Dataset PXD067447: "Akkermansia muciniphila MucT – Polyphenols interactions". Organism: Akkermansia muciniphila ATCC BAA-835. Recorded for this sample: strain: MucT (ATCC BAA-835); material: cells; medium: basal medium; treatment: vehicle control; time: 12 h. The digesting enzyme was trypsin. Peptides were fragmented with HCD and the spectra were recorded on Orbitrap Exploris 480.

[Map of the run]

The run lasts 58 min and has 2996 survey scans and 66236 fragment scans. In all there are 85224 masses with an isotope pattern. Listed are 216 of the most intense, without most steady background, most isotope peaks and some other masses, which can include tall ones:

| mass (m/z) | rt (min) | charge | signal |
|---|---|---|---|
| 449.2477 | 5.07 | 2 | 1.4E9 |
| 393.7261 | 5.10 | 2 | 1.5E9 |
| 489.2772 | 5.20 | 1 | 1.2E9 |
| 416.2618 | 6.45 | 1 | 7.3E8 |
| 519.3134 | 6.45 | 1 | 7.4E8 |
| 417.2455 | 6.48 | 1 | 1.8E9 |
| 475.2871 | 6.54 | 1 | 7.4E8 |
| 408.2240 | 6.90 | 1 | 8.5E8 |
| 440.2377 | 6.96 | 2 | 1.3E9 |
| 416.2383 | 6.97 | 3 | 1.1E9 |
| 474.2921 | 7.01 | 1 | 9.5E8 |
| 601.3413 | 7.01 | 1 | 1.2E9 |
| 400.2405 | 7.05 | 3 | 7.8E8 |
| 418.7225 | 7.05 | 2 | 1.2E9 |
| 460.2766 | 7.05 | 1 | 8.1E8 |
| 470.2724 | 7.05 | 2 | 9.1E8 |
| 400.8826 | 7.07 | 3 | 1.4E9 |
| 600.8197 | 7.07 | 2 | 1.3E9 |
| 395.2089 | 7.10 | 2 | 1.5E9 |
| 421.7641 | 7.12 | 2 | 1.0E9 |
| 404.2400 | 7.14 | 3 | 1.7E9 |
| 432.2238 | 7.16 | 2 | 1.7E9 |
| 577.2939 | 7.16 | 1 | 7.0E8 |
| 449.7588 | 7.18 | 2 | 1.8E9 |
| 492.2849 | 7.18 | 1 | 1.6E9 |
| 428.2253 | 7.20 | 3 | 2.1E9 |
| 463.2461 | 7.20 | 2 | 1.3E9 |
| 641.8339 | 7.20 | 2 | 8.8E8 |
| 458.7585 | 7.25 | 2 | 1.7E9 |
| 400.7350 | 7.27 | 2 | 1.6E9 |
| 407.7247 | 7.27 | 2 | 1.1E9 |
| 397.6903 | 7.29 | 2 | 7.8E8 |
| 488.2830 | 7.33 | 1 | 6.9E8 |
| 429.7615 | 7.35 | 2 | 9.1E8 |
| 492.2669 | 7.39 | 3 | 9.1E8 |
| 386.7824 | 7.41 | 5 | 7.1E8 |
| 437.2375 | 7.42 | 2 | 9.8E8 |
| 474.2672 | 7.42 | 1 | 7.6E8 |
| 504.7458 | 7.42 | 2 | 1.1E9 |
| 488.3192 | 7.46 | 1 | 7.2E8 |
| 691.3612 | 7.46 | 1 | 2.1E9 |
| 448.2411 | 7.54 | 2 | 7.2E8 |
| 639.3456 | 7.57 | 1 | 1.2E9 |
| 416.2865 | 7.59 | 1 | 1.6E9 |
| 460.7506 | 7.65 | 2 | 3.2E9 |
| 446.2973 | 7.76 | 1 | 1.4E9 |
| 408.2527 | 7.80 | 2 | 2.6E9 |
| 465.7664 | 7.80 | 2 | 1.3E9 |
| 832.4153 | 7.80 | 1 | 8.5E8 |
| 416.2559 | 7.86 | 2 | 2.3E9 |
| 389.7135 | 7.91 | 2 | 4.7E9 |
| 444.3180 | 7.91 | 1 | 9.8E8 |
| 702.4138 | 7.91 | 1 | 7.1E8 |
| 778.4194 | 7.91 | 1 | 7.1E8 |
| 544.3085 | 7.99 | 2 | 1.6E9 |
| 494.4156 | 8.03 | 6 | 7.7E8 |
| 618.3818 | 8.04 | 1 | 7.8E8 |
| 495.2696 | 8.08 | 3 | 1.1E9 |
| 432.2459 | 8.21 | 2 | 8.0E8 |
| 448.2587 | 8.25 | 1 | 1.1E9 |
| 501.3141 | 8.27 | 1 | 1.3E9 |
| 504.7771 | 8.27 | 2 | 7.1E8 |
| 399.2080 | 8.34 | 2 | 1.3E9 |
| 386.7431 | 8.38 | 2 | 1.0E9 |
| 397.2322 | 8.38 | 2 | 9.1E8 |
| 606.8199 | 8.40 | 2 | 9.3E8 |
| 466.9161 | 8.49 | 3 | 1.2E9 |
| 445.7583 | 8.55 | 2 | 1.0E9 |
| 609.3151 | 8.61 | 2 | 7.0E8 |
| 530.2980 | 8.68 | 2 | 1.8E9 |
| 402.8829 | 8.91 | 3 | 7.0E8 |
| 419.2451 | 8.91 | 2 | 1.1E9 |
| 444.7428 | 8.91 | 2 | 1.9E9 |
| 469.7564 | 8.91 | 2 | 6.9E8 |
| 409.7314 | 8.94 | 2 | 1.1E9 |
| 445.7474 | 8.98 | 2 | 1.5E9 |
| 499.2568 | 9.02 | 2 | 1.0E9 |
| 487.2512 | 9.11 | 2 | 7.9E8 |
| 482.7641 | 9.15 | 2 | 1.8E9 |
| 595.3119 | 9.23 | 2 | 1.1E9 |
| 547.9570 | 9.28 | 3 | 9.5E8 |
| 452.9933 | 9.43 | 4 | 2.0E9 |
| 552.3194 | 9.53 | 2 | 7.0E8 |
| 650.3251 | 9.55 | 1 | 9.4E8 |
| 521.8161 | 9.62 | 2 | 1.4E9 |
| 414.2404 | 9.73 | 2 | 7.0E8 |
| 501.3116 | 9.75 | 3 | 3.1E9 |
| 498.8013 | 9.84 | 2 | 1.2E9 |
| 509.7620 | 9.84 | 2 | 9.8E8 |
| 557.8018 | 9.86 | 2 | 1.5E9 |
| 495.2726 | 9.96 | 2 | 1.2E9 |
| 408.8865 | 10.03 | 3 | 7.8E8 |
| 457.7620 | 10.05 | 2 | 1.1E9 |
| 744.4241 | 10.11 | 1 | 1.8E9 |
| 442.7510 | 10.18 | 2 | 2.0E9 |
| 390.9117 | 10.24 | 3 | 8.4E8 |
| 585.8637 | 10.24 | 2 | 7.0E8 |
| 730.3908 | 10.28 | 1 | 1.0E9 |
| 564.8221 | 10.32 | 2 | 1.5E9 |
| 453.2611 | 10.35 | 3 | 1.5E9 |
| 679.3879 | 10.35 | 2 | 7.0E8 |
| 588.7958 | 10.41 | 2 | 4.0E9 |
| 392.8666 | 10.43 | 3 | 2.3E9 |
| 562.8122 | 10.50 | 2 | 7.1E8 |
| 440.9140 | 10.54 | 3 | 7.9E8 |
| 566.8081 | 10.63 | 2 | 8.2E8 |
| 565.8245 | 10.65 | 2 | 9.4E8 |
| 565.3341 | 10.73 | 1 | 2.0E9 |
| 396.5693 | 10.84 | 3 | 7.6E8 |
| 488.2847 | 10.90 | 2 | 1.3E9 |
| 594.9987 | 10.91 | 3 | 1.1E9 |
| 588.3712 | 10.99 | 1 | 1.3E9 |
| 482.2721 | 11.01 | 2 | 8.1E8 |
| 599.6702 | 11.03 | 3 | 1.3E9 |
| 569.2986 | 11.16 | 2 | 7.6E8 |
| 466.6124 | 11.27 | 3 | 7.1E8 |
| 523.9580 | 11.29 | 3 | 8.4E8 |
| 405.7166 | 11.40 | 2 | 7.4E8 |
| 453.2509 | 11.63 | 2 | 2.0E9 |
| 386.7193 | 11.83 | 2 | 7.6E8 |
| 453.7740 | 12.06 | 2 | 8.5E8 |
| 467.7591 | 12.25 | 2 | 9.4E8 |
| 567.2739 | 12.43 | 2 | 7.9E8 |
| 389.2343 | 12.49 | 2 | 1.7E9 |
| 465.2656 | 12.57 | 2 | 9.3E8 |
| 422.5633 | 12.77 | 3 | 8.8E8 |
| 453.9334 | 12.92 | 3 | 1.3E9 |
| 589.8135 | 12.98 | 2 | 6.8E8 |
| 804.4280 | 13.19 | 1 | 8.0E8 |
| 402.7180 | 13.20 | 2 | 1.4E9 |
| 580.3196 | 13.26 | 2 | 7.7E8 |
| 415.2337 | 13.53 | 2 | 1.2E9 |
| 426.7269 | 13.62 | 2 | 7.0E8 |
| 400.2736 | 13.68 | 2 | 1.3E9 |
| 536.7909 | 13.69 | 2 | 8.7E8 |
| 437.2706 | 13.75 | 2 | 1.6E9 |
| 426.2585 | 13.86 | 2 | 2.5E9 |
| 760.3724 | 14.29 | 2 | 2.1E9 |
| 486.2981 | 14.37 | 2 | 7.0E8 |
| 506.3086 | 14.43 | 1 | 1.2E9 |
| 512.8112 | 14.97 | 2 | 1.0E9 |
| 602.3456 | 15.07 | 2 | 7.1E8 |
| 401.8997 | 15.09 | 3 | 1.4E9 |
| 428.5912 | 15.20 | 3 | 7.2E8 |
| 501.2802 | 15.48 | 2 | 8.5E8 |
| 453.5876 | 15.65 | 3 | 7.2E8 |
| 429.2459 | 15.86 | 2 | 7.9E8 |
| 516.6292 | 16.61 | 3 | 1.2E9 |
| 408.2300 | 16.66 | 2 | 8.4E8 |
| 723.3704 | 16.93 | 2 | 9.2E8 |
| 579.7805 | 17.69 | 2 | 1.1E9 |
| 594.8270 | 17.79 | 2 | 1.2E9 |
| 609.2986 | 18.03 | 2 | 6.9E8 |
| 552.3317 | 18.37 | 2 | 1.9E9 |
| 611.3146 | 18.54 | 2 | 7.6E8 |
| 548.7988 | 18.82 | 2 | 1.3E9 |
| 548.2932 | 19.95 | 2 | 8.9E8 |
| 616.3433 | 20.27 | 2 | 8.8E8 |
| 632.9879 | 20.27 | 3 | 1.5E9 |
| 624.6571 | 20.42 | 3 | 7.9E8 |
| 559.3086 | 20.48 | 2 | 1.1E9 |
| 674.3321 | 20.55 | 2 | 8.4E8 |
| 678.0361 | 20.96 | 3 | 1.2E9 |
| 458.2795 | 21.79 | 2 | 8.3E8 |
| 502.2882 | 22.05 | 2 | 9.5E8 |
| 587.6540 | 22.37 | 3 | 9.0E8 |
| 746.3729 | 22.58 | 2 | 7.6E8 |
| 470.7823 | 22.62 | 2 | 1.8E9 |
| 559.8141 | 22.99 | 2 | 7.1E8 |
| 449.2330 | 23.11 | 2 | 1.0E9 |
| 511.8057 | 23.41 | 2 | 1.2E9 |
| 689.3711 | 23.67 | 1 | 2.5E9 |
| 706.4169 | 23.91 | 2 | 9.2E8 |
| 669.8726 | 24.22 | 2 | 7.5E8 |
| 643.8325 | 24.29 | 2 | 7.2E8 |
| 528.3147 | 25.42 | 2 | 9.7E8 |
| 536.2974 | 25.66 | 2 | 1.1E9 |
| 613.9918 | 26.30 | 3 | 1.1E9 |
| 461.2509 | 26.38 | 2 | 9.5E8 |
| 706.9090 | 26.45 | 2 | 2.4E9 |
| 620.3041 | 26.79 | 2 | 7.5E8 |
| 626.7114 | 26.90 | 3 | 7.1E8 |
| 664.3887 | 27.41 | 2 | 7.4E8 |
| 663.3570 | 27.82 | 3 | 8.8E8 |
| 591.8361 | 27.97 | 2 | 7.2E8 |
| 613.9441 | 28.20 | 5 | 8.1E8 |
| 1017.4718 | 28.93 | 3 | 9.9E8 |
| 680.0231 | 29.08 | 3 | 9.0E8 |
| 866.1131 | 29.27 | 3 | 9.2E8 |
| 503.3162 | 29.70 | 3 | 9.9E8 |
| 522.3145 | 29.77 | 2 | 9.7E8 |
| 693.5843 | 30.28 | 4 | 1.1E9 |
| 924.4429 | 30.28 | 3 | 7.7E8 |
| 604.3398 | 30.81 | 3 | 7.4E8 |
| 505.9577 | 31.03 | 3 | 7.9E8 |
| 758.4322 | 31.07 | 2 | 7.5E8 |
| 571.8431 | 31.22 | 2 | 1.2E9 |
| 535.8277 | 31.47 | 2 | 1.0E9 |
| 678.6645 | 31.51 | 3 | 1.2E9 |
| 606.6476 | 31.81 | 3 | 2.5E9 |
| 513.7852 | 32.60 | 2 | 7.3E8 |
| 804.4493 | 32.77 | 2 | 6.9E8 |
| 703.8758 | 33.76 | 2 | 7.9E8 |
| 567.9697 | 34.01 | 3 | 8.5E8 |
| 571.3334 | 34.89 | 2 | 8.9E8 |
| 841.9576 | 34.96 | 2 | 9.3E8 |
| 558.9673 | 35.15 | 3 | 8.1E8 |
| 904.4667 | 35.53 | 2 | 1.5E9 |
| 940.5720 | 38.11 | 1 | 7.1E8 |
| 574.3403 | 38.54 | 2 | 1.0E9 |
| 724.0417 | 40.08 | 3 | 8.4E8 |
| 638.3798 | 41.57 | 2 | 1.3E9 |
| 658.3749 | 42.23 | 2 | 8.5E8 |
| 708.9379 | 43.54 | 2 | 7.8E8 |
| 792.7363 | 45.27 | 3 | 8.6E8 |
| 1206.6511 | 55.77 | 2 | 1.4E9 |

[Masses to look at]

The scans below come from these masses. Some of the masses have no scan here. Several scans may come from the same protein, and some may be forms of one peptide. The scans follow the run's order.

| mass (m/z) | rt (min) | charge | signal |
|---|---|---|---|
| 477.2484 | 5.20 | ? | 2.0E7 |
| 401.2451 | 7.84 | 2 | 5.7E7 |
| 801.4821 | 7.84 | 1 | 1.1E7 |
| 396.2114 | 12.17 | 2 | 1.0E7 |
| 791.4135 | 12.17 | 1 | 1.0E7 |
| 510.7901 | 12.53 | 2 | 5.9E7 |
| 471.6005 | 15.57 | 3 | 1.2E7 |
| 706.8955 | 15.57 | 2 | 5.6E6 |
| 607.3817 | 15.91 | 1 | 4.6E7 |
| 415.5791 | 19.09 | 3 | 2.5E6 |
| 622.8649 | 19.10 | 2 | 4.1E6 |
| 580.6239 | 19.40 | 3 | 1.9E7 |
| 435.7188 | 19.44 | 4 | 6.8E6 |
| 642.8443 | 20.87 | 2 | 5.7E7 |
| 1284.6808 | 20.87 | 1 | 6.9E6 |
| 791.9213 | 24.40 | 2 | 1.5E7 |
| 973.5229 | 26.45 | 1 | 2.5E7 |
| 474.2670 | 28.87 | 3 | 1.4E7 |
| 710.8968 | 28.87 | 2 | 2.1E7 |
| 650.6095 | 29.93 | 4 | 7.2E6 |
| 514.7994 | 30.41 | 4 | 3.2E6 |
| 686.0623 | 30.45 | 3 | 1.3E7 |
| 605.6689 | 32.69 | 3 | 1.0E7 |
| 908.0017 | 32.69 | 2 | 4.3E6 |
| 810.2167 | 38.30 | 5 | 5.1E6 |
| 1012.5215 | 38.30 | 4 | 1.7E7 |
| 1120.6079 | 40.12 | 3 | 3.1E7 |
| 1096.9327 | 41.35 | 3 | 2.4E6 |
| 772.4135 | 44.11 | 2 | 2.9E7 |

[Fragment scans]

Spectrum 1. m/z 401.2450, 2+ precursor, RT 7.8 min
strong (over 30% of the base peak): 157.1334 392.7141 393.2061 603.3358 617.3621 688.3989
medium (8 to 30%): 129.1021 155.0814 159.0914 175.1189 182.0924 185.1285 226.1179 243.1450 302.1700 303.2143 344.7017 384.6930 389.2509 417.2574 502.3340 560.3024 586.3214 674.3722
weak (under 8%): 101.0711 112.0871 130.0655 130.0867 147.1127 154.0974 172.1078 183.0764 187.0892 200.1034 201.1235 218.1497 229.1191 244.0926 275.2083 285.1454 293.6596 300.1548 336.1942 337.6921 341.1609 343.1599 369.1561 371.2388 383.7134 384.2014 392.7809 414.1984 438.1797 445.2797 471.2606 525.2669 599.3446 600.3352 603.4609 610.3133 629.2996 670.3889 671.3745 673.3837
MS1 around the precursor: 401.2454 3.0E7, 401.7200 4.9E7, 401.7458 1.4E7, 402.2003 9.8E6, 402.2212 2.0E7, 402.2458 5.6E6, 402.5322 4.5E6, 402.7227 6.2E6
Leading candidate: LADLNKK (very high)
Source protein: Redoxin domain protein (Amuc_2173, B2UPV2)
Fragment matches: y1-H2O (129.1021) | y1-NH3 (130.0867) | y1 (147.1127) | a2 (157.1334) | b2 (185.1285) | y2 (275.2083) | b3 (300.1548) | internal-DLN (343.1599) | y6^2+ (344.7017) | y3-H2O (371.2388) | y3 (389.2509) | internal-ADLN (414.1984) | y4 (502.3340) | y5-NH3 (600.3352) | y5 (617.3621) | y6-H2O (670.3889) | y6-NH3 (671.3745) | y6 (688.3989)

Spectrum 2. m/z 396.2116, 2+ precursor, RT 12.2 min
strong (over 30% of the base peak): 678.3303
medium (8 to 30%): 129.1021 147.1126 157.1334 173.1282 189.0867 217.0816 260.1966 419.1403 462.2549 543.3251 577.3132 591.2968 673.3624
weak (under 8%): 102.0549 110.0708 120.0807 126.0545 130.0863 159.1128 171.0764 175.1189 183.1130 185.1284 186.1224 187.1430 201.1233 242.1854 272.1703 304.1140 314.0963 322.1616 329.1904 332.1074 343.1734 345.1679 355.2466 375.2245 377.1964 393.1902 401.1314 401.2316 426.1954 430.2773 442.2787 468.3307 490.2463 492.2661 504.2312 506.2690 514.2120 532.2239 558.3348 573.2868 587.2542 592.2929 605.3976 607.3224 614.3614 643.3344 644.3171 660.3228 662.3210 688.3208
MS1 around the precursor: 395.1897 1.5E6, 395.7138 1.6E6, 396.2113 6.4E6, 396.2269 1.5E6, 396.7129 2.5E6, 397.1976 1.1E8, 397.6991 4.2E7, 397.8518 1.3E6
Leading candidate: ISESDLK (very high)
Source protein: Redoxin domain protein (Amuc_2173, B2UPV2)
Fragment matches: imm. E (102.0549) | y1-H2O (129.1021) | y1-NH3 (130.0863) | y1 (147.1126) | a2 (173.1282) | b2-H2O (183.1130) | internal-SE-CO (189.0867) | b2 (201.1233) | internal-SE (217.0816) | y2-H2O (242.1854) | y2 (260.1966) | internal-SES (304.1140) | internal-ESD-H2O (314.0963) | internal-ESD (332.1074) | y3 (375.2245) | internal-SESD (419.1403) | y4 (462.2549) | a5 (504.2312) | b5-H2O (514.2120) | b5 (532.2239) | y5-H2O (573.2868) | y5 (591.2968) | y6-H2O (660.3228) | y6 (678.3303)

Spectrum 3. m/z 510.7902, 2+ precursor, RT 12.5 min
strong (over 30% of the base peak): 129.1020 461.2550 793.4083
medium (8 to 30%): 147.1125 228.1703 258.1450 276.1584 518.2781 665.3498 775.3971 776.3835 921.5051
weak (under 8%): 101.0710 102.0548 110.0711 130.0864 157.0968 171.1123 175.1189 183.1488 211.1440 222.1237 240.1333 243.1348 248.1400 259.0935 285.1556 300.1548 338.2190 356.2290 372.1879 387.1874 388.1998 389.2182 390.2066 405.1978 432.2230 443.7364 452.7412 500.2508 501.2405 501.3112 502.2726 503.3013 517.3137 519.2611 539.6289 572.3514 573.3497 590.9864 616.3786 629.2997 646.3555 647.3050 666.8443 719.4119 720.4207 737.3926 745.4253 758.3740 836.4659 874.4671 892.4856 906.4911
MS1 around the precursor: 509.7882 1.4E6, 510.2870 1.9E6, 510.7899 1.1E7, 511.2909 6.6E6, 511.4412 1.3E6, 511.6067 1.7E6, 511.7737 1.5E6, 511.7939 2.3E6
Leading candidate: VKQFLEEK (very high)
Source protein: Redoxin domain protein (Amuc_2173, B2UPV2)
Fragment matches: imm. Q (101.0710) | imm. E (102.0548) | y1-H2O (129.1020) | y1-NH3 (130.0864) | y1 (147.1125) | b2-NH3 (211.1440) | b2 (228.1703) | internal-LE (243.1348) | y2-H2O (258.1450) | internal-EE (259.0935) | y2 (276.1584) | b3-H2O (338.2190) | b3 (356.2290) | y3-H2O (387.1874) | y6-H2O^2+ (388.1998) | internal-QFL (389.2182) | y3 (405.1978) | y7-NH3^2+ (452.7412) | y7^2+ (461.2550) | prec-NH3^2+ (502.2726) | b4 (503.3013) | internal-KQFL (517.3137) | y4 (518.2781) | b5 (616.3786) | y5 (665.3498) | b6 (745.4253) | y6-H2O (775.3971) | y6-NH3 (776.3835) | y6 (793.4083) | b7 (874.4671) | y7 (921.5051)

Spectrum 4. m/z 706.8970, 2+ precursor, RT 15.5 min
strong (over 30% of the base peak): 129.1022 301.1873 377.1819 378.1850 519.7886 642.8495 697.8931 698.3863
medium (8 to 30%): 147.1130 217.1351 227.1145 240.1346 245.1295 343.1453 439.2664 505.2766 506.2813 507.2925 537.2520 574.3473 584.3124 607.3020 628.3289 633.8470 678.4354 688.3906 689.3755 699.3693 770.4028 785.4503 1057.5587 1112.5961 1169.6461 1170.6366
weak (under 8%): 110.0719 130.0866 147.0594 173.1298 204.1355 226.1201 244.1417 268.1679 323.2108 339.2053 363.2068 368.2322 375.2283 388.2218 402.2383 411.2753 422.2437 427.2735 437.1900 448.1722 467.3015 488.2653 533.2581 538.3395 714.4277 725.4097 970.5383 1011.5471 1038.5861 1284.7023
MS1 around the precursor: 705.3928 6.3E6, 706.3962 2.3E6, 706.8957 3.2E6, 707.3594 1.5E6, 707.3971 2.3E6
Leading candidate: KNLSSLAAPETPGK (high)
Source protein: Redoxin domain protein (Amuc_2173, B2UPV2)
Fragment matches: y1-H2O (129.1022) | y1-NH3 (130.0866) | y1 (147.1130) | y2 (204.1355) | b2-NH3 (226.1201) | internal-AAP (240.1346) | y3 (301.1873) | b3-NH3 (339.2053) | y4 (402.2383) | b10^2+ (506.2813) | y6 (628.3289) | b13^2+ (633.8470) | y13^2+ (642.8495) | prec-H2O^2+ (697.8931) | prec-NH3^2+ (698.3863) | y7 (699.3693) | b7 (714.4277) | y8 (770.4028) | b8 (785.4503) | y10 (970.5383) | b10 (1011.5471) | y11 (1057.5587) | b11 (1112.5961) | y12 (1170.6366) | y13 (1284.7023)

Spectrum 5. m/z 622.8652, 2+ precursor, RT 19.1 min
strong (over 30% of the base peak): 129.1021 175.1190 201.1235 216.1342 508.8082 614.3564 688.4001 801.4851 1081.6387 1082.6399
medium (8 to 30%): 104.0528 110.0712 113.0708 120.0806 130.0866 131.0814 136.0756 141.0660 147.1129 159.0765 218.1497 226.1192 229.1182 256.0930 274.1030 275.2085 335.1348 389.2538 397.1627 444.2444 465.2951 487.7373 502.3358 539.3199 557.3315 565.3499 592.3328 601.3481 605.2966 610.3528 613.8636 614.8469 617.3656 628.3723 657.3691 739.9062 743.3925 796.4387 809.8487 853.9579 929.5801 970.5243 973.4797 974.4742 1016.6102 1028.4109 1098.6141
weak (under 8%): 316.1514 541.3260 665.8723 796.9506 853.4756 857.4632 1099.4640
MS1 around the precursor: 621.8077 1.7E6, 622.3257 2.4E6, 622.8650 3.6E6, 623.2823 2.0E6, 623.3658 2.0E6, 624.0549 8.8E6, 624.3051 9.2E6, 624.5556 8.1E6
Compared with scan 1, this peptide measures about 443.24 Da heavier. The peaks in common include scan 1's y1, y2, y3, y4, y5 and y6. Shifted by that mass: that scan's b2 to 628.3723 (b6 here), b3 to 743.3925 (b7 here).
Leading candidate: DLSKLADLNKK (very high)
Source protein: Redoxin domain protein (Amuc_2173, B2UPV2)
Fragment matches: y1-H2O (129.1021) | y1-NH3 (130.0866) | y1 (147.1129) | a2 (201.1235) | internal-SK (216.1342) | b2 (229.1182) | y2 (275.2085) | b3 (316.1514) | y3 (389.2538) | b4 (444.2444) | y8^2+ (465.2951) | y4 (502.3358) | y9^2+ (508.8082) | b5-H2O (539.3199) | b5 (557.3315) | y10^2+ (565.3499) | b6-H2O (610.3528) | prec-H2O^2+ (613.8636) | prec-NH3^2+ (614.3564) | y5 (617.3656) | b6 (628.3723) | y6 (688.4001) | b7 (743.3925) | y7 (801.4851) | y8 (929.5801) | b9 (970.5243) | y9 (1016.6102) | b10 (1098.6141)

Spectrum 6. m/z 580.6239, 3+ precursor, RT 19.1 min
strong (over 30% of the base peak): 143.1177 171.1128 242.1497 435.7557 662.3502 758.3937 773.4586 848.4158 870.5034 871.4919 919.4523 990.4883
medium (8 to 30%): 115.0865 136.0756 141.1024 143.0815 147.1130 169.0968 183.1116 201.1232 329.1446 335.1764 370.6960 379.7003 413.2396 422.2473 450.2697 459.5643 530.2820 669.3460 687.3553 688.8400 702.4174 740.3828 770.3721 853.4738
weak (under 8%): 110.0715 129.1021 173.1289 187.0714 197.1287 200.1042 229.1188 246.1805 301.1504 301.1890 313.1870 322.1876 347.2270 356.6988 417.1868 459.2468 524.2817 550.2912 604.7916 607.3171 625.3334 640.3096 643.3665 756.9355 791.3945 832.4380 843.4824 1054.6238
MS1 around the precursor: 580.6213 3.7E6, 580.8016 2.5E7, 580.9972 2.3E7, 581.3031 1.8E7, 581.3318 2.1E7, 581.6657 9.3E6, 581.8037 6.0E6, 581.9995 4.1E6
Leading candidate: VTYPAFNDGSHIHGPK (high)
Source protein: Redoxin domain protein (Amuc_2173, B2UPV2)
Fragment matches: imm. H (110.0715) | y1-H2O (129.1021) | imm. Y (136.0756) | y1 (147.1130) | a2 (173.1289) | b2-H2O (183.1116) | b2 (201.1232) | y3 (301.1890) | y7-NH3^2+ (379.7003) | y13^3+ (459.5643) | y11^2+ (604.7916) | y12^2+ (640.3096) | y13^2+ (688.8400) | y7-NH3 (758.3937) | y14^2+ (770.3721) | y8 (832.4380)
Apparently also in the isolation window: AVAAGEPDGFVK/2 at m/z 580.80, with b2 (171.1128) | b3 (242.1497) | y2 (246.1805) | b4 (313.1870) | y4 (450.2697) | y6 (662.3502) | y7 (791.3945) | y8 (848.4158) | y9 (919.4523) | y10 (990.4883)

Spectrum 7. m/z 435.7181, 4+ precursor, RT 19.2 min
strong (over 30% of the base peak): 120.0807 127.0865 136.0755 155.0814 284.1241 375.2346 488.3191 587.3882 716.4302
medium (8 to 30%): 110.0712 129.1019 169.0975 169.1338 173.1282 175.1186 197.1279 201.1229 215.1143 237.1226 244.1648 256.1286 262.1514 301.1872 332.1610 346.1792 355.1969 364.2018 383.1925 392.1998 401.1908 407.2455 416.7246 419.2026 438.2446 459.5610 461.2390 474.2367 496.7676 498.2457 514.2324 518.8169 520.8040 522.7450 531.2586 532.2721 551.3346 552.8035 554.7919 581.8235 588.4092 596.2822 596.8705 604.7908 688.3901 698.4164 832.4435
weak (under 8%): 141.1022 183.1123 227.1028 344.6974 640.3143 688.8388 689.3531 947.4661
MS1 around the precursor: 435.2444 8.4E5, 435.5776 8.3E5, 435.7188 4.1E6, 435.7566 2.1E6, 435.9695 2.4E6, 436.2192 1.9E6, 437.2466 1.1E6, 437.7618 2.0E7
The same neutral mass as scan 6, at another charge and at about the same time. The peaks in common include that scan's b2, y3, y8, y11^2+, y12^2+, y13^2+ and y13^3+.
Leading candidate: VTYPAFNDGSHIHGPK (very high)
Source protein: Redoxin domain protein (Amuc_2173, B2UPV2)
Fragment matches: imm. H (110.0712) | imm. F (120.0807) | y1-H2O (129.1019) | imm. Y (136.0755) | a2 (173.1282) | b2-H2O (183.1123) | b2 (201.1229) | y2 (244.1648) | y3 (301.1872) | internal-YPA (332.1610) | y6^2+ (344.6974) | b3-H2O (346.1792) | y8^2+ (416.7246) | y4 (438.2446) | y13^3+ (459.5610) | b4 (461.2390) | y9^2+ (474.2367) | y10-NH3^2+ (522.7450) | y10^2+ (531.2586) | b5 (532.2721) | y5 (551.3346) | y11-NH3^2+ (596.2822) | y11^2+ (604.7908) | y12^2+ (640.3143) | y6 (688.3901) | y13^2+ (688.8388) | y8 (832.4435) | y9 (947.4661)
Apparently also in the isolation window: GPEVILSR/2 at m/z 435.76, with b2 (155.0814) | y1 (175.1186) | y2 (262.1514) | b3 (284.1241) | y3 (375.2346) | b4 (383.1925) | y4 (488.3191) | y5 (587.3882) | y6 (716.4302)

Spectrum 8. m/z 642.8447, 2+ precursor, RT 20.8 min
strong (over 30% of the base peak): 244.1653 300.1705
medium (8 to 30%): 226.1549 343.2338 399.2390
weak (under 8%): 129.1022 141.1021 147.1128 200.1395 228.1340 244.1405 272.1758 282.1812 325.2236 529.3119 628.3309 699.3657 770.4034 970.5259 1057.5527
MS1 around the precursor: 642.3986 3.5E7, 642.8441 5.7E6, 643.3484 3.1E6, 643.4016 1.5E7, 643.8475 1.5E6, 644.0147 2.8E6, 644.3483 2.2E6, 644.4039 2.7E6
Compared with scan 4, the neutral mass is about 128.10 Da lighter. Shared peaks include that scan's y1, y6, y7, y8, y10 and y11.
Leading candidate: NLSSLAAPETPGK (high)
Source protein: Redoxin domain protein (Amuc_2173, B2UPV2)
Fragment matches: y1-H2O (129.1022) | y1 (147.1128) | a2 (200.1395) | b2 (228.1340) | y6 (628.3309) | y7 (699.3657) | y8 (770.4034) | y10 (970.5259) | y11 (1057.5527)

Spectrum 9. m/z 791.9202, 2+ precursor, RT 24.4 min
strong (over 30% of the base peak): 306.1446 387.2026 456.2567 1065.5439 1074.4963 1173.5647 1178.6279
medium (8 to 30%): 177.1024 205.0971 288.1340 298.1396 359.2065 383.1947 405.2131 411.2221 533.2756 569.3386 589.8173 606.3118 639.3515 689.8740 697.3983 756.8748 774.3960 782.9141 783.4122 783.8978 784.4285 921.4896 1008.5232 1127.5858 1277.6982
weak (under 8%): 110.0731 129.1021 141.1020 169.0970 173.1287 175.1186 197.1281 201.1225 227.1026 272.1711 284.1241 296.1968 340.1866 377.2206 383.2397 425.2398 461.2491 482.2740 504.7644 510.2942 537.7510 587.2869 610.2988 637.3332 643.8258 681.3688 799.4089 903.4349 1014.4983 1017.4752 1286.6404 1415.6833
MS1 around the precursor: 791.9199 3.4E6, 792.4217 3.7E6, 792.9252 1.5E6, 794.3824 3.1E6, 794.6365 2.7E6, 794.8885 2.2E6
Leading candidate: GFTVIGSHSQLPSPR (very high)
Source protein: Redoxin domain protein (Amuc_2173, B2UPV2)
Fragment matches: imm. H (110.0731) | internal-TV-CO (173.1287) | y1 (175.1186) | a2 (177.1024) | internal-TV (201.1225) | b2 (205.0971) | y2 (272.1711) | b3-H2O (288.1340) | b3 (306.1446) | y3 (359.2065) | a4 (377.2206) | b4-H2O (387.2026) | b4 (405.2131) | y4 (456.2567) | y8^2+ (461.2491) | y9^2+ (504.7644) | y10^2+ (533.2756) | y5 (569.3386) | y11^2+ (589.8173) | y12^2+ (639.3515) | y13-NH3^2+ (681.3688) | y13^2+ (689.8740) | y6 (697.3983) | prec-H2O^2+ (782.9141) | prec-NH3^2+ (783.4122) | y7 (784.4285) | b8 (799.4089) | y8 (921.4896) | y9 (1008.5232) | b10 (1014.4983) | y10 (1065.5439) | b11 (1127.5858) | y11 (1178.6279) | y12 (1277.6982)

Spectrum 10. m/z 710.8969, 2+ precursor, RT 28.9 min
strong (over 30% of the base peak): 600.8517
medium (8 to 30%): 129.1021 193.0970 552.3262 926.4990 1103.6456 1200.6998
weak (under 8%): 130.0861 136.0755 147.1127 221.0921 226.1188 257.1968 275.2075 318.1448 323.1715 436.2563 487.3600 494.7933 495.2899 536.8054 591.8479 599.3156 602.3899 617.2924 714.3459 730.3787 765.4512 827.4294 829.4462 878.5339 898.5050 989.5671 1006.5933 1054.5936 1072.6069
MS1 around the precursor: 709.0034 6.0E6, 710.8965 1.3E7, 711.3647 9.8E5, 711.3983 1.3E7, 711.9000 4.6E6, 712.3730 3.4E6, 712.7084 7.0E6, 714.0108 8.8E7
Leading candidate: GYPPQLYDLVKK (very high)
Source protein: Redoxin domain protein (Amuc_2173, B2UPV2)
Fragment matches: y1-H2O (129.1021) | y1-NH3 (130.0861) | imm. Y (136.0755) | y1 (147.1127) | a2 (193.0970) | b2 (221.0921) | internal-PQ (226.1188) | y2-H2O (257.1968) | y2 (275.2075) | b3 (318.1448) | internal-PPQ (323.1715) | internal-PPQL (436.2563) | y4 (487.3600) | y8-H2O^2+ (494.7933) | y8-NH3^2+ (495.2899) | y9^2+ (552.3262) | y10-H2O^2+ (591.8479) | internal-PPQLY (599.3156) | y10^2+ (600.8517) | y5 (602.3899) | internal-PQLYD (617.2924) | internal-PPQLYD (714.3459) | internal-PQLYDL (730.3787) | y6 (765.4512) | y7 (878.5339) | y8-NH3 (989.5671) | y8 (1006.5933) | y9 (1103.6456) | y10 (1200.6998)

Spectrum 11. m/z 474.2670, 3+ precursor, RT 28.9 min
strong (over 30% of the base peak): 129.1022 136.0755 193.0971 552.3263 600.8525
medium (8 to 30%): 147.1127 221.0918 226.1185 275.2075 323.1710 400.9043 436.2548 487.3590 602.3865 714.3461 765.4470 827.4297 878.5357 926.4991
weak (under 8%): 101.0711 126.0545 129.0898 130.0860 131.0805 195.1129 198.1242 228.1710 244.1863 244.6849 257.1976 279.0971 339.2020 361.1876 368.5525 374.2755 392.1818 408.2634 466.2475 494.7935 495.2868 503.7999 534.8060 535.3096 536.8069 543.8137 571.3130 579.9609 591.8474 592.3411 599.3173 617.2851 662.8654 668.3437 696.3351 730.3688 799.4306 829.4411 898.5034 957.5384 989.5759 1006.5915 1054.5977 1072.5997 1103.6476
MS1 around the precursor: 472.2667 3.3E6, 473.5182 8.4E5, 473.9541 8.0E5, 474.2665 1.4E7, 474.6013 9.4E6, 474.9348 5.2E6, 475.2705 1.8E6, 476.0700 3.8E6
Same neutral mass as scan 10, in a different charge state and at about the same time. Shared peaks include scan 10's y4, y5, y6, y7, y8, y9, y9^2+ and y10^2+.
Leading candidate: GYPPQLYDLVKK (very high)
Source protein: Redoxin domain protein (Amuc_2173, B2UPV2)
Fragment matches: imm. Q (101.0711) | y1-H2O (129.1022) | y1-NH3 (130.0860) | imm. Y (136.0755) | y1 (147.1127) | a2 (193.0971) | internal-PP (195.1129) | internal-PQ-CO (198.1242) | b2 (221.0918) | internal-PQ (226.1185) | internal-VK (228.1710) | y4^2+ (244.1863) | y2-H2O (257.1976) | y2 (275.2075) | internal-YD (279.0971) | internal-PPQ (323.1710) | internal-PQL (339.2020) | y9^3+ (368.5525) | y3 (374.2755) | internal-LYD (392.1818) | y10^3+ (400.9043) | internal-PPQL (436.2548) | y4 (487.3590) | y8-H2O^2+ (494.7935) | y8-NH3^2+ (495.2868) | y8^2+ (503.7999) | y9-NH3^2+ (543.8137) | y9^2+ (552.3263) | y10-H2O^2+ (591.8474) | y10-NH3^2+ (592.3411) | internal-PPQLY (599.3173) | y10^2+ (600.8525) | y5 (602.3865) | internal-PPQLYD (714.3461) | y6 (765.4470) | y7 (878.5357) | y8 (1006.5915) | y9 (1103.6476)

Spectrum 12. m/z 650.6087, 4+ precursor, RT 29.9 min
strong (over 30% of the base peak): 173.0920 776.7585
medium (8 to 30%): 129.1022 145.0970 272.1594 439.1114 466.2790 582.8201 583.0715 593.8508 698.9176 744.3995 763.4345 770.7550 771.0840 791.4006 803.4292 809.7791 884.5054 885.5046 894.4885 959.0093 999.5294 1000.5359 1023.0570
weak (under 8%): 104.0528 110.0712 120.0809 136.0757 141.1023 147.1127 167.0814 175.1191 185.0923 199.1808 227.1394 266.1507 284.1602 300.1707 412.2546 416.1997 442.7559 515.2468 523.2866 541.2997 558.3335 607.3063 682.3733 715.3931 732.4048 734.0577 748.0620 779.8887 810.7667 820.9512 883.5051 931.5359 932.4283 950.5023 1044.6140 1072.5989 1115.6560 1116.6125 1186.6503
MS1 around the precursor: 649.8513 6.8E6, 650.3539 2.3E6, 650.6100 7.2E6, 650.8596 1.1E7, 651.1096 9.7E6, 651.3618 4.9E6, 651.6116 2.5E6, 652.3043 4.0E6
Leading candidate: TAVPSVKEFDEPLAALKANRDLSK (very high)
Source protein: Redoxin domain protein (Amuc_2173, B2UPV2)
Fragment matches: imm. F (120.0809) | y1-H2O (129.1022) | a2 (145.0970) | y1 (147.1127) | internal-PS-H2O (167.0814) | b2 (173.0920) | internal-PS (185.0923) | internal-VPS-H2O (266.1507) | b3 (272.1594) | internal-VPS (284.1602) | internal-PSVK (412.2546) | y13^3+ (466.2790) | internal-PSVKE (541.2997) | y10^2+ (558.3335) | y21^4+ (582.8201) | y21^4+ 13C (583.0715) | y11^2+ (593.8508) | y18^3+ (682.3733) | y13^2+ (698.9176) | y19^3+ (715.3931) | y6 (732.4048) | y20^3+ (744.3995) | y14^2+ (763.4345) | y21^3+ (776.7585) | y7 (803.4292) | y22^3+ (809.7791) | y15^2+ (820.9512) | y16^2+ (894.4885) | y8 (931.5359) | y17-NH3^2+ (950.5023) | y17^2+ (959.0093) | y18^2+ (1023.0570) | y9 (1044.6140) | y19^2+ (1072.5989) | y10 (1115.6560)

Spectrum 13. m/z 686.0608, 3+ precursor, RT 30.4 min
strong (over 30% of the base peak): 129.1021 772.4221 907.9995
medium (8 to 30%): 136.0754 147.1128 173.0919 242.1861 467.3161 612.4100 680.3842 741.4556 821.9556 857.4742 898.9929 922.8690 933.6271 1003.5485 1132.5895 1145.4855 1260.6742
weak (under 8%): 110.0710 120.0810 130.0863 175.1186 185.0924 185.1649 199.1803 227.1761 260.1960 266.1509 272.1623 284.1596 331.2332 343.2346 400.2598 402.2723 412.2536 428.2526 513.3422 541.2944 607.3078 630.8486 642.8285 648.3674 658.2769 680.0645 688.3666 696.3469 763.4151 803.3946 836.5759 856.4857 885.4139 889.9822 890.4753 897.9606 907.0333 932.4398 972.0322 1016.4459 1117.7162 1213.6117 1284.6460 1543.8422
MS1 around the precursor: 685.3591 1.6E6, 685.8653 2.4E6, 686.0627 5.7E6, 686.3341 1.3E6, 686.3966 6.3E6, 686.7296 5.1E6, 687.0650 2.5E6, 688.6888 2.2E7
Leading candidate: LKTAVPSVKEFDEPLAALK (very high)
Source protein: Redoxin domain protein (Amuc_2173, B2UPV2)
Fragment matches: imm. F (120.0810) | y1-H2O (129.1021) | y1-NH3 (130.0863) | y1 (147.1128) | internal-TA (173.0919) | internal-PS (185.0924) | b2 (242.1861) | y2 (260.1960) | internal-VPS-H2O (266.1509) | internal-TAV (272.1623) | internal-VPS (284.1596) | y3 (331.2332) | b3 (343.2346) | y4 (402.2723) | internal-PSVK (412.2536) | b5 (513.3422) | internal-PSVKE (541.2944) | y6 (612.4100) | y11^2+ (630.8486) | y18^3+ (648.3674) | prec-H2O^3+ (680.0645) | y12^2+ (680.3842) | internal-PSVKEF (688.3666) | y7 (741.4556) | y14-H2O^2+ (763.4151) | y14^2+ (772.4221) | y15^2+ (821.9556) | y8 (856.4857) | y16^2+ (857.4742) | b17-H2O^2+ (889.9822) | b17-NH3^2+ (890.4753) | b17^2+ (898.9929) | y17^2+ (907.9995) | y9 (1003.5485) | y10 (1132.5895) | y11 (1260.6742) | y14 (1543.8422)

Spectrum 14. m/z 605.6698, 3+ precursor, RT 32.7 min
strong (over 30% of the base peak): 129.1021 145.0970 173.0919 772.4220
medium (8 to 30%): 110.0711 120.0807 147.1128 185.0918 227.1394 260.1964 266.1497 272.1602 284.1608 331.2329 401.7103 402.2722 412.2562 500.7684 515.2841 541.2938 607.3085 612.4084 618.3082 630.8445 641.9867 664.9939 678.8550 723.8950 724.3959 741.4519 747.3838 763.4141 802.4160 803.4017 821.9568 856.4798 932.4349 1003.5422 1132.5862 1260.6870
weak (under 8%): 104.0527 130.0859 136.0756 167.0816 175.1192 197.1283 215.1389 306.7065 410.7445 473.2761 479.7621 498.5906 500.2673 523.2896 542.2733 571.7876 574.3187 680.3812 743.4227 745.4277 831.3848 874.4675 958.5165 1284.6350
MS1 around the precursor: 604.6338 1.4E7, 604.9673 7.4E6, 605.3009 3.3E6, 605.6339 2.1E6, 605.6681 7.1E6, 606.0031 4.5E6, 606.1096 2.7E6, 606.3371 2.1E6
Against scan 13, the neutral mass is about 241.17 Da lighter. The peaks in common include scan 13's y8, y9, y10, y11, y11^2+, y12^2+, y14^2+ and y15^2+.
Leading candidate: TAVPSVKEFDEPLAALK (very high)
Source protein: Redoxin domain protein (Amuc_2173, B2UPV2)
Fragment matches: imm. F (120.0807) | y1-H2O (129.1021) | y1-NH3 (130.0859) | a2 (145.0970) | y1 (147.1128) | internal-PS-H2O (167.0816) | b2 (173.0919) | internal-PS (185.0918) | internal-VP (197.1283) | y2 (260.1964) | internal-VPS-H2O (266.1497) | b3 (272.1602) | internal-VPS (284.1608) | y6^2+ (306.7065) | y3 (331.2329) | y4 (402.2722) | internal-PSVK (412.2562) | y14^3+ (515.2841) | internal-PSVKE (541.2938) | y6 (612.4084) | y11^2+ (630.8445) | y12^2+ (680.3812) | y13^2+ (723.8950) | y13^2+ 13C (724.3959) | y7 (741.4519) | y14-H2O^2+ (763.4141) | y14^2+ (772.4220) | y15^2+ (821.9568) | y8 (856.4798) | y9 (1003.5422) | y10 (1132.5862) | y11 (1260.6870)

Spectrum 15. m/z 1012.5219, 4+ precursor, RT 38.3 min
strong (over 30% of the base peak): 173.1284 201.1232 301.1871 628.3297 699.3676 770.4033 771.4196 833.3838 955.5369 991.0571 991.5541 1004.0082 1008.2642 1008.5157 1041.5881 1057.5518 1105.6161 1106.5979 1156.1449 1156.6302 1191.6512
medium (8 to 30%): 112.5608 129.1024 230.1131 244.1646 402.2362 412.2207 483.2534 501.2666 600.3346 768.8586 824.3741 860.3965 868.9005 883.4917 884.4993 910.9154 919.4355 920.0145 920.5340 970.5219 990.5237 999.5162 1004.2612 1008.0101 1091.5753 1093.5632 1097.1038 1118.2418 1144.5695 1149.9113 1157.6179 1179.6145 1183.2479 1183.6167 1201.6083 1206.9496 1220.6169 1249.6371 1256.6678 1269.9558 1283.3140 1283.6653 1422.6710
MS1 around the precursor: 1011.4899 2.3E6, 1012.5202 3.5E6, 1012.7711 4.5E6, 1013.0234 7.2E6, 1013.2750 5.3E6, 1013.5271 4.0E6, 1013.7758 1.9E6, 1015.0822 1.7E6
Against scan 4, this peptide measures about 2634.28 Da heavier. Shared peaks include that scan's y3, y4, y6, y7, y8, y10 and y11.
Leading candidate: SLTQAVDKFTESDNEATQTAAANLKKNLSSLAAPETPGK (very high)
Source protein: Redoxin domain protein (Amuc_2173, B2UPV2)
Fragment matches: y1-H2O (129.1024) | a2 (173.1284) | b2 (201.1232) | internal-TQ (230.1131) | y3 (301.1871) | y4 (402.2362) | b4-H2O (412.2207) | b5-H2O (483.2534) | b5 (501.2666) | b6 (600.3346) | y6 (628.3297) | y7 (699.3676) | b14^2+ (768.8586) | y8 (770.4033) | b15-H2O^2+ (824.3741) | b15^2+ (833.3838) | b16-NH3^2+ (860.3965) | b16^2+ (868.9005) | y9 (883.4917) | y17^2+ (884.4993) | b17-NH3^2+ (910.9154) | b17^2+ (919.4355) | y18^2+ (920.0145) | y19^2+ (955.5369) | y10 (970.5219) | b9 (990.5237) | y20^2+ (991.0571) | y20^2+ 13C (991.5541) | prec-H2O^4+ (1008.0101) | prec-NH3^4+ (1008.2642) | prec-NH3^4+ 13C (1008.5157) | y21^2+ (1041.5881) | y11 (1057.5518) | b10 (1091.5753) | y22-NH3^2+ (1097.1038) | y22^2+ (1105.6161) | y33^3+ (1149.9113) | y23^2+ (1156.1449) | y24^2+ (1191.6512) | b11 (1220.6169) | b36^3+ (1249.6371) | b13 (1422.6710)

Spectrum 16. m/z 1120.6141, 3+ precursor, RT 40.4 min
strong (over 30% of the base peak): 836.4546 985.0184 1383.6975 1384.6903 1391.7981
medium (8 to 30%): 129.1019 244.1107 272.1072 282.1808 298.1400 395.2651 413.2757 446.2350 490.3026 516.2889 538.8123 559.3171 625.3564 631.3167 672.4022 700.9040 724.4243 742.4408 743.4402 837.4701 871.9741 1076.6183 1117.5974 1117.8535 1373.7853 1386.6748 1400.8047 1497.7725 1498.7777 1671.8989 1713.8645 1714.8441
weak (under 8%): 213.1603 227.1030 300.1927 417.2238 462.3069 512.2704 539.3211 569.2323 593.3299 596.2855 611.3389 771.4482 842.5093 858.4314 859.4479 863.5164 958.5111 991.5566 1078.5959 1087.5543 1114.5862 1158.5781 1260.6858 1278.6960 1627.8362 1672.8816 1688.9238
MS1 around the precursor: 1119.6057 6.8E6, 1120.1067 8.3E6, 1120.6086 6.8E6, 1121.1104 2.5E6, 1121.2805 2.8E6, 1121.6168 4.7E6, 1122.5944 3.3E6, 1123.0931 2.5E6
Leading candidate: KITFPIYQSLSIPEAPC(+71.04)PGGLPHAVLIGANGK (low)
Source protein: Redoxin domain protein (Amuc_2173, B2UPV2), if the peptide is right
Fragment matches: y1-H2O (129.1019) | internal-VL (213.1603) | internal-PE (227.1030) | internal-PC(+71.04)-CO (244.1107) | internal-PC(+71.04) (272.1072) | internal-PEA (298.1400) | y5 (446.2350) | a4 (462.3069) | b4 (490.3026) | y11^2+ (538.8123) | y6 (559.3171) | internal-PC(+71.04)PGGL (596.2855) | y7 (672.4022) | y15^2+ (700.9040) | y17^2+ (836.4546) | y9 (842.5093) | y18^2+ (871.9741) | y20^2+ (985.0184) | b8 (991.5566) | y11 (1076.6183) | b9 (1078.5959) | b11-H2O (1260.6858) | b11 (1278.6960) | b12-H2O (1373.7853) | b12 (1391.7981) | y15 (1400.8047) | y17 (1671.8989) | b15 (1688.9238)

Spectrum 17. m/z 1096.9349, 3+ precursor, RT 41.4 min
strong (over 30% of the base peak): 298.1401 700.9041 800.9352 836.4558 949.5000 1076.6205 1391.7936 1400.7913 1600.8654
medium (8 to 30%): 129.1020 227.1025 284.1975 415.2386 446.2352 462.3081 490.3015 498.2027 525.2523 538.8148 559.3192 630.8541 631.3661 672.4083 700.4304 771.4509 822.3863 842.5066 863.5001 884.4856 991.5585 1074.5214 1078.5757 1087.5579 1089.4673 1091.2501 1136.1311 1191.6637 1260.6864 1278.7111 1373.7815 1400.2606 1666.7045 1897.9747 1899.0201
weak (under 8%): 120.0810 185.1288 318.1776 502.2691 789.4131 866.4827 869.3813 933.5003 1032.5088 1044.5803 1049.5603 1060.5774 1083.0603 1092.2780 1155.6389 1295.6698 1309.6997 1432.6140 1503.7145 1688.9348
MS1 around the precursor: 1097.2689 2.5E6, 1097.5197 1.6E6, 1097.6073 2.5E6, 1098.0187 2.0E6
Leading candidate: KITFPIYQSLSIPEAPCPGGLPHAVLIGANGK (very high)
Source protein: Redoxin domain protein (Amuc_2173, B2UPV2)
Fragment matches: imm. F (120.0810) | y1-H2O (129.1020) | internal-PE (227.1025) | internal-PEA (298.1401) | y3 (318.1776) | y5 (446.2352) | a4 (462.3081) | b4 (490.3015) | internal-PEAPC (498.2027) | internal-PIYQ (502.2691) | internal-PCPGGL (525.2523) | y11^2+ (538.8148) | y6 (559.3192) | b11-H2O^2+ (630.8541) | y7 (672.4083) | b6 (700.4304) | y15^2+ (700.9041) | y17^2+ (800.9352) | y18^2+ (836.4558) | y9 (842.5066) | b7 (863.5001) | b16-H2O^2+ (884.4856) | y20^2+ (949.5000) | b8 (991.5585) | y22^2+ (1049.5603) | b9-H2O (1060.5774) | y11 (1076.6205) | prec-NH3^3+ (1091.2501) | b10 (1191.6637) | b11-H2O (1260.6864) | b11 (1278.7111) | b12-H2O (1373.7815) | b12 (1391.7936) | y28^2+ (1400.2606) | y15 (1400.7913) | y17 (1600.8654) | b15 (1688.9348) | y20 (1897.9747)
Apparently also in the isolation window: AIVMIYADDLGYGDVGCYGAK/2 at m/z 1097.51, with b2 (185.1288) | b3 (284.1975) | b4 (415.2386) | y9 (869.3813) | y11 (1089.4673) | y16 (1666.7045)

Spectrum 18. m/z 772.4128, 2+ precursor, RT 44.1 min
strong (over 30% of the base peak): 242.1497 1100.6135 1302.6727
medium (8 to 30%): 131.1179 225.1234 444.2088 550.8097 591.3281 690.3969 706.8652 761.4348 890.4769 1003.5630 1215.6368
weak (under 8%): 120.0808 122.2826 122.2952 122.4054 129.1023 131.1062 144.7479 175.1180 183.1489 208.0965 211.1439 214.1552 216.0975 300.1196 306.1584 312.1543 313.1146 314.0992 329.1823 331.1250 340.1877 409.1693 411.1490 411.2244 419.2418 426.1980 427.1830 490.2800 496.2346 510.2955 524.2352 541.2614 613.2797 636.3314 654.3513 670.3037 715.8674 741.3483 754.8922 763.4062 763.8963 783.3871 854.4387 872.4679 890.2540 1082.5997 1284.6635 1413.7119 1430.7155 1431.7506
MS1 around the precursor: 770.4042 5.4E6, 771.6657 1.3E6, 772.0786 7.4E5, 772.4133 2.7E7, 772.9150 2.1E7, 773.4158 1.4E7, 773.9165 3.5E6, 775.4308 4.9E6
Leading candidate: IQSDPLEAVTAIMR (very high)
Source protein: Redoxin domain protein (Amuc_2173, B2UPV2)
Fragment matches: y1 (175.1180) | internal-PL-CO (183.1489) | internal-PL (211.1439) | a2 (214.1552) | internal-QS (216.0975) | b2-NH3 (225.1234) | b2 (242.1497) | internal-SDP (300.1196) | y2 (306.1584) | b3-NH3 (312.1543) | internal-QSD-H2O (313.1146) | b3 (329.1823) | internal-QSD (331.1250) | internal-PLE (340.1877) | internal-PLEA (411.2244) | y3 (419.2418) | b4-H2O (426.1980) | b4-NH3 (427.1830) | b4 (444.2088) | y4 (490.2800) | internal-PLEAV (510.2955) | b5-NH3 (524.2352) | b5 (541.2614) | y10^2+ (550.8097) | y5 (591.3281) | b6-H2O (636.3314) | b6 (654.3513) | y6 (690.3969) | y13-H2O^2+ (706.8652) | y13^2+ (715.8674) | y7 (761.4348) | prec-H2O^2+ (763.4062) | prec-NH3^2+ (763.8963) | b7 (783.3871) | y8-H2O (872.4679) | y8 (890.4769) | y9 (1003.5630) | y10-H2O (1082.5997) | y10 (1100.6135) | y11 (1215.6368) | y12-H2O (1284.6635) | y12 (1302.6727) | y13-NH3 (1413.7119)

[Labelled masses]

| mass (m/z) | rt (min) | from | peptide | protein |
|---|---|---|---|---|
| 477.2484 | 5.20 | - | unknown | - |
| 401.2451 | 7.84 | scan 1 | LADLNKK | Redoxin domain protein (B2UPV2) |
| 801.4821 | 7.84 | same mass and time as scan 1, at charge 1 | LADLNKK | Redoxin domain protein (B2UPV2) |
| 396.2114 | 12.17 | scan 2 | ISESDLK | Redoxin domain protein (B2UPV2) |
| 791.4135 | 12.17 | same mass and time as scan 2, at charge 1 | ISESDLK | Redoxin domain protein (B2UPV2) |
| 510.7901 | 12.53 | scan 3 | VKQFLEEK | Redoxin domain protein (B2UPV2) |
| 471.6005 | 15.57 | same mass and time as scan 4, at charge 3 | KNLSSLAAPETPGK | Redoxin domain protein (B2UPV2) |
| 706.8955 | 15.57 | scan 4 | KNLSSLAAPETPGK | Redoxin domain protein (B2UPV2) |
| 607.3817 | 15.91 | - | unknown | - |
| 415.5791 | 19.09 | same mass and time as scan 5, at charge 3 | DLSKLADLNKK | Redoxin domain protein (B2UPV2) |
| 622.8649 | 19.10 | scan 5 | DLSKLADLNKK | Redoxin domain protein (B2UPV2) |
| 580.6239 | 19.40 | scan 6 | VTYPAFNDGSHIHGPK | Redoxin domain protein (B2UPV2) |
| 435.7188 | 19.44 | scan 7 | VTYPAFNDGSHIHGPK | Redoxin domain protein (B2UPV2) |
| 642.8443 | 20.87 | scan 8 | NLSSLAAPETPGK | Redoxin domain protein (B2UPV2) |
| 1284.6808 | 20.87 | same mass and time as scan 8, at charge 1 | NLSSLAAPETPGK | Redoxin domain protein (B2UPV2) |
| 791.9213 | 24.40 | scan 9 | GFTVIGSHSQLPSPR | Redoxin domain protein (B2UPV2) |
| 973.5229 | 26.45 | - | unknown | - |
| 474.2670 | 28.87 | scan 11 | GYPPQLYDLVKK | Redoxin domain protein (B2UPV2) |
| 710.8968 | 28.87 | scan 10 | GYPPQLYDLVKK | Redoxin domain protein (B2UPV2) |
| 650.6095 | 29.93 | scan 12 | TAVPSVKEFDEPLAALKANRDLSK | Redoxin domain protein (B2UPV2) |
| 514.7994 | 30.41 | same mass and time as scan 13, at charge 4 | LKTAVPSVKEFDEPLAALK | Redoxin domain protein (B2UPV2) |
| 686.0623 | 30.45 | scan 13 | LKTAVPSVKEFDEPLAALK | Redoxin domain protein (B2UPV2) |
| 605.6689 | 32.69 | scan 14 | TAVPSVKEFDEPLAALK | Redoxin domain protein (B2UPV2) |
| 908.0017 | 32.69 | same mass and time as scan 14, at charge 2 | TAVPSVKEFDEPLAALK | Redoxin domain protein (B2UPV2) |
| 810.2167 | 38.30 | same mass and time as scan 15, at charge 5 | SLTQAVDKFTESDNEATQTAAANLKKNLSSLAAPETPGK | Redoxin domain protein (B2UPV2) |
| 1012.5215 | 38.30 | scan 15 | SLTQAVDKFTESDNEATQTAAANLKKNLSSLAAPETPGK | Redoxin domain protein (B2UPV2) |
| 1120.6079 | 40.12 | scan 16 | KITFPIYQSLSIPEAPC(+71.04)PGGLPHAVLIGANGK (only a guess) | Redoxin domain protein (B2UPV2), if the peptide is right |
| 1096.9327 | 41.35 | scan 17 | KITFPIYQSLSIPEAPCPGGLPHAVLIGANGK | Redoxin domain protein (B2UPV2) |
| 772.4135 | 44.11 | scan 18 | IQSDPLEAVTAIMR | Redoxin domain protein (B2UPV2) |

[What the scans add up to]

- Scans 1, 2, 3, 4, 5, 6, 7, 8, 9, 10, 11, 12, 13, 14, 15, 17 and 18: 15 peptides of Redoxin domain protein (Amuc_2173, B2UPV2). These scans cover residues 33-48, 89-143, 148-159, 231-277 and 291-336 of its 336 residues. Scan 16 may belong here too.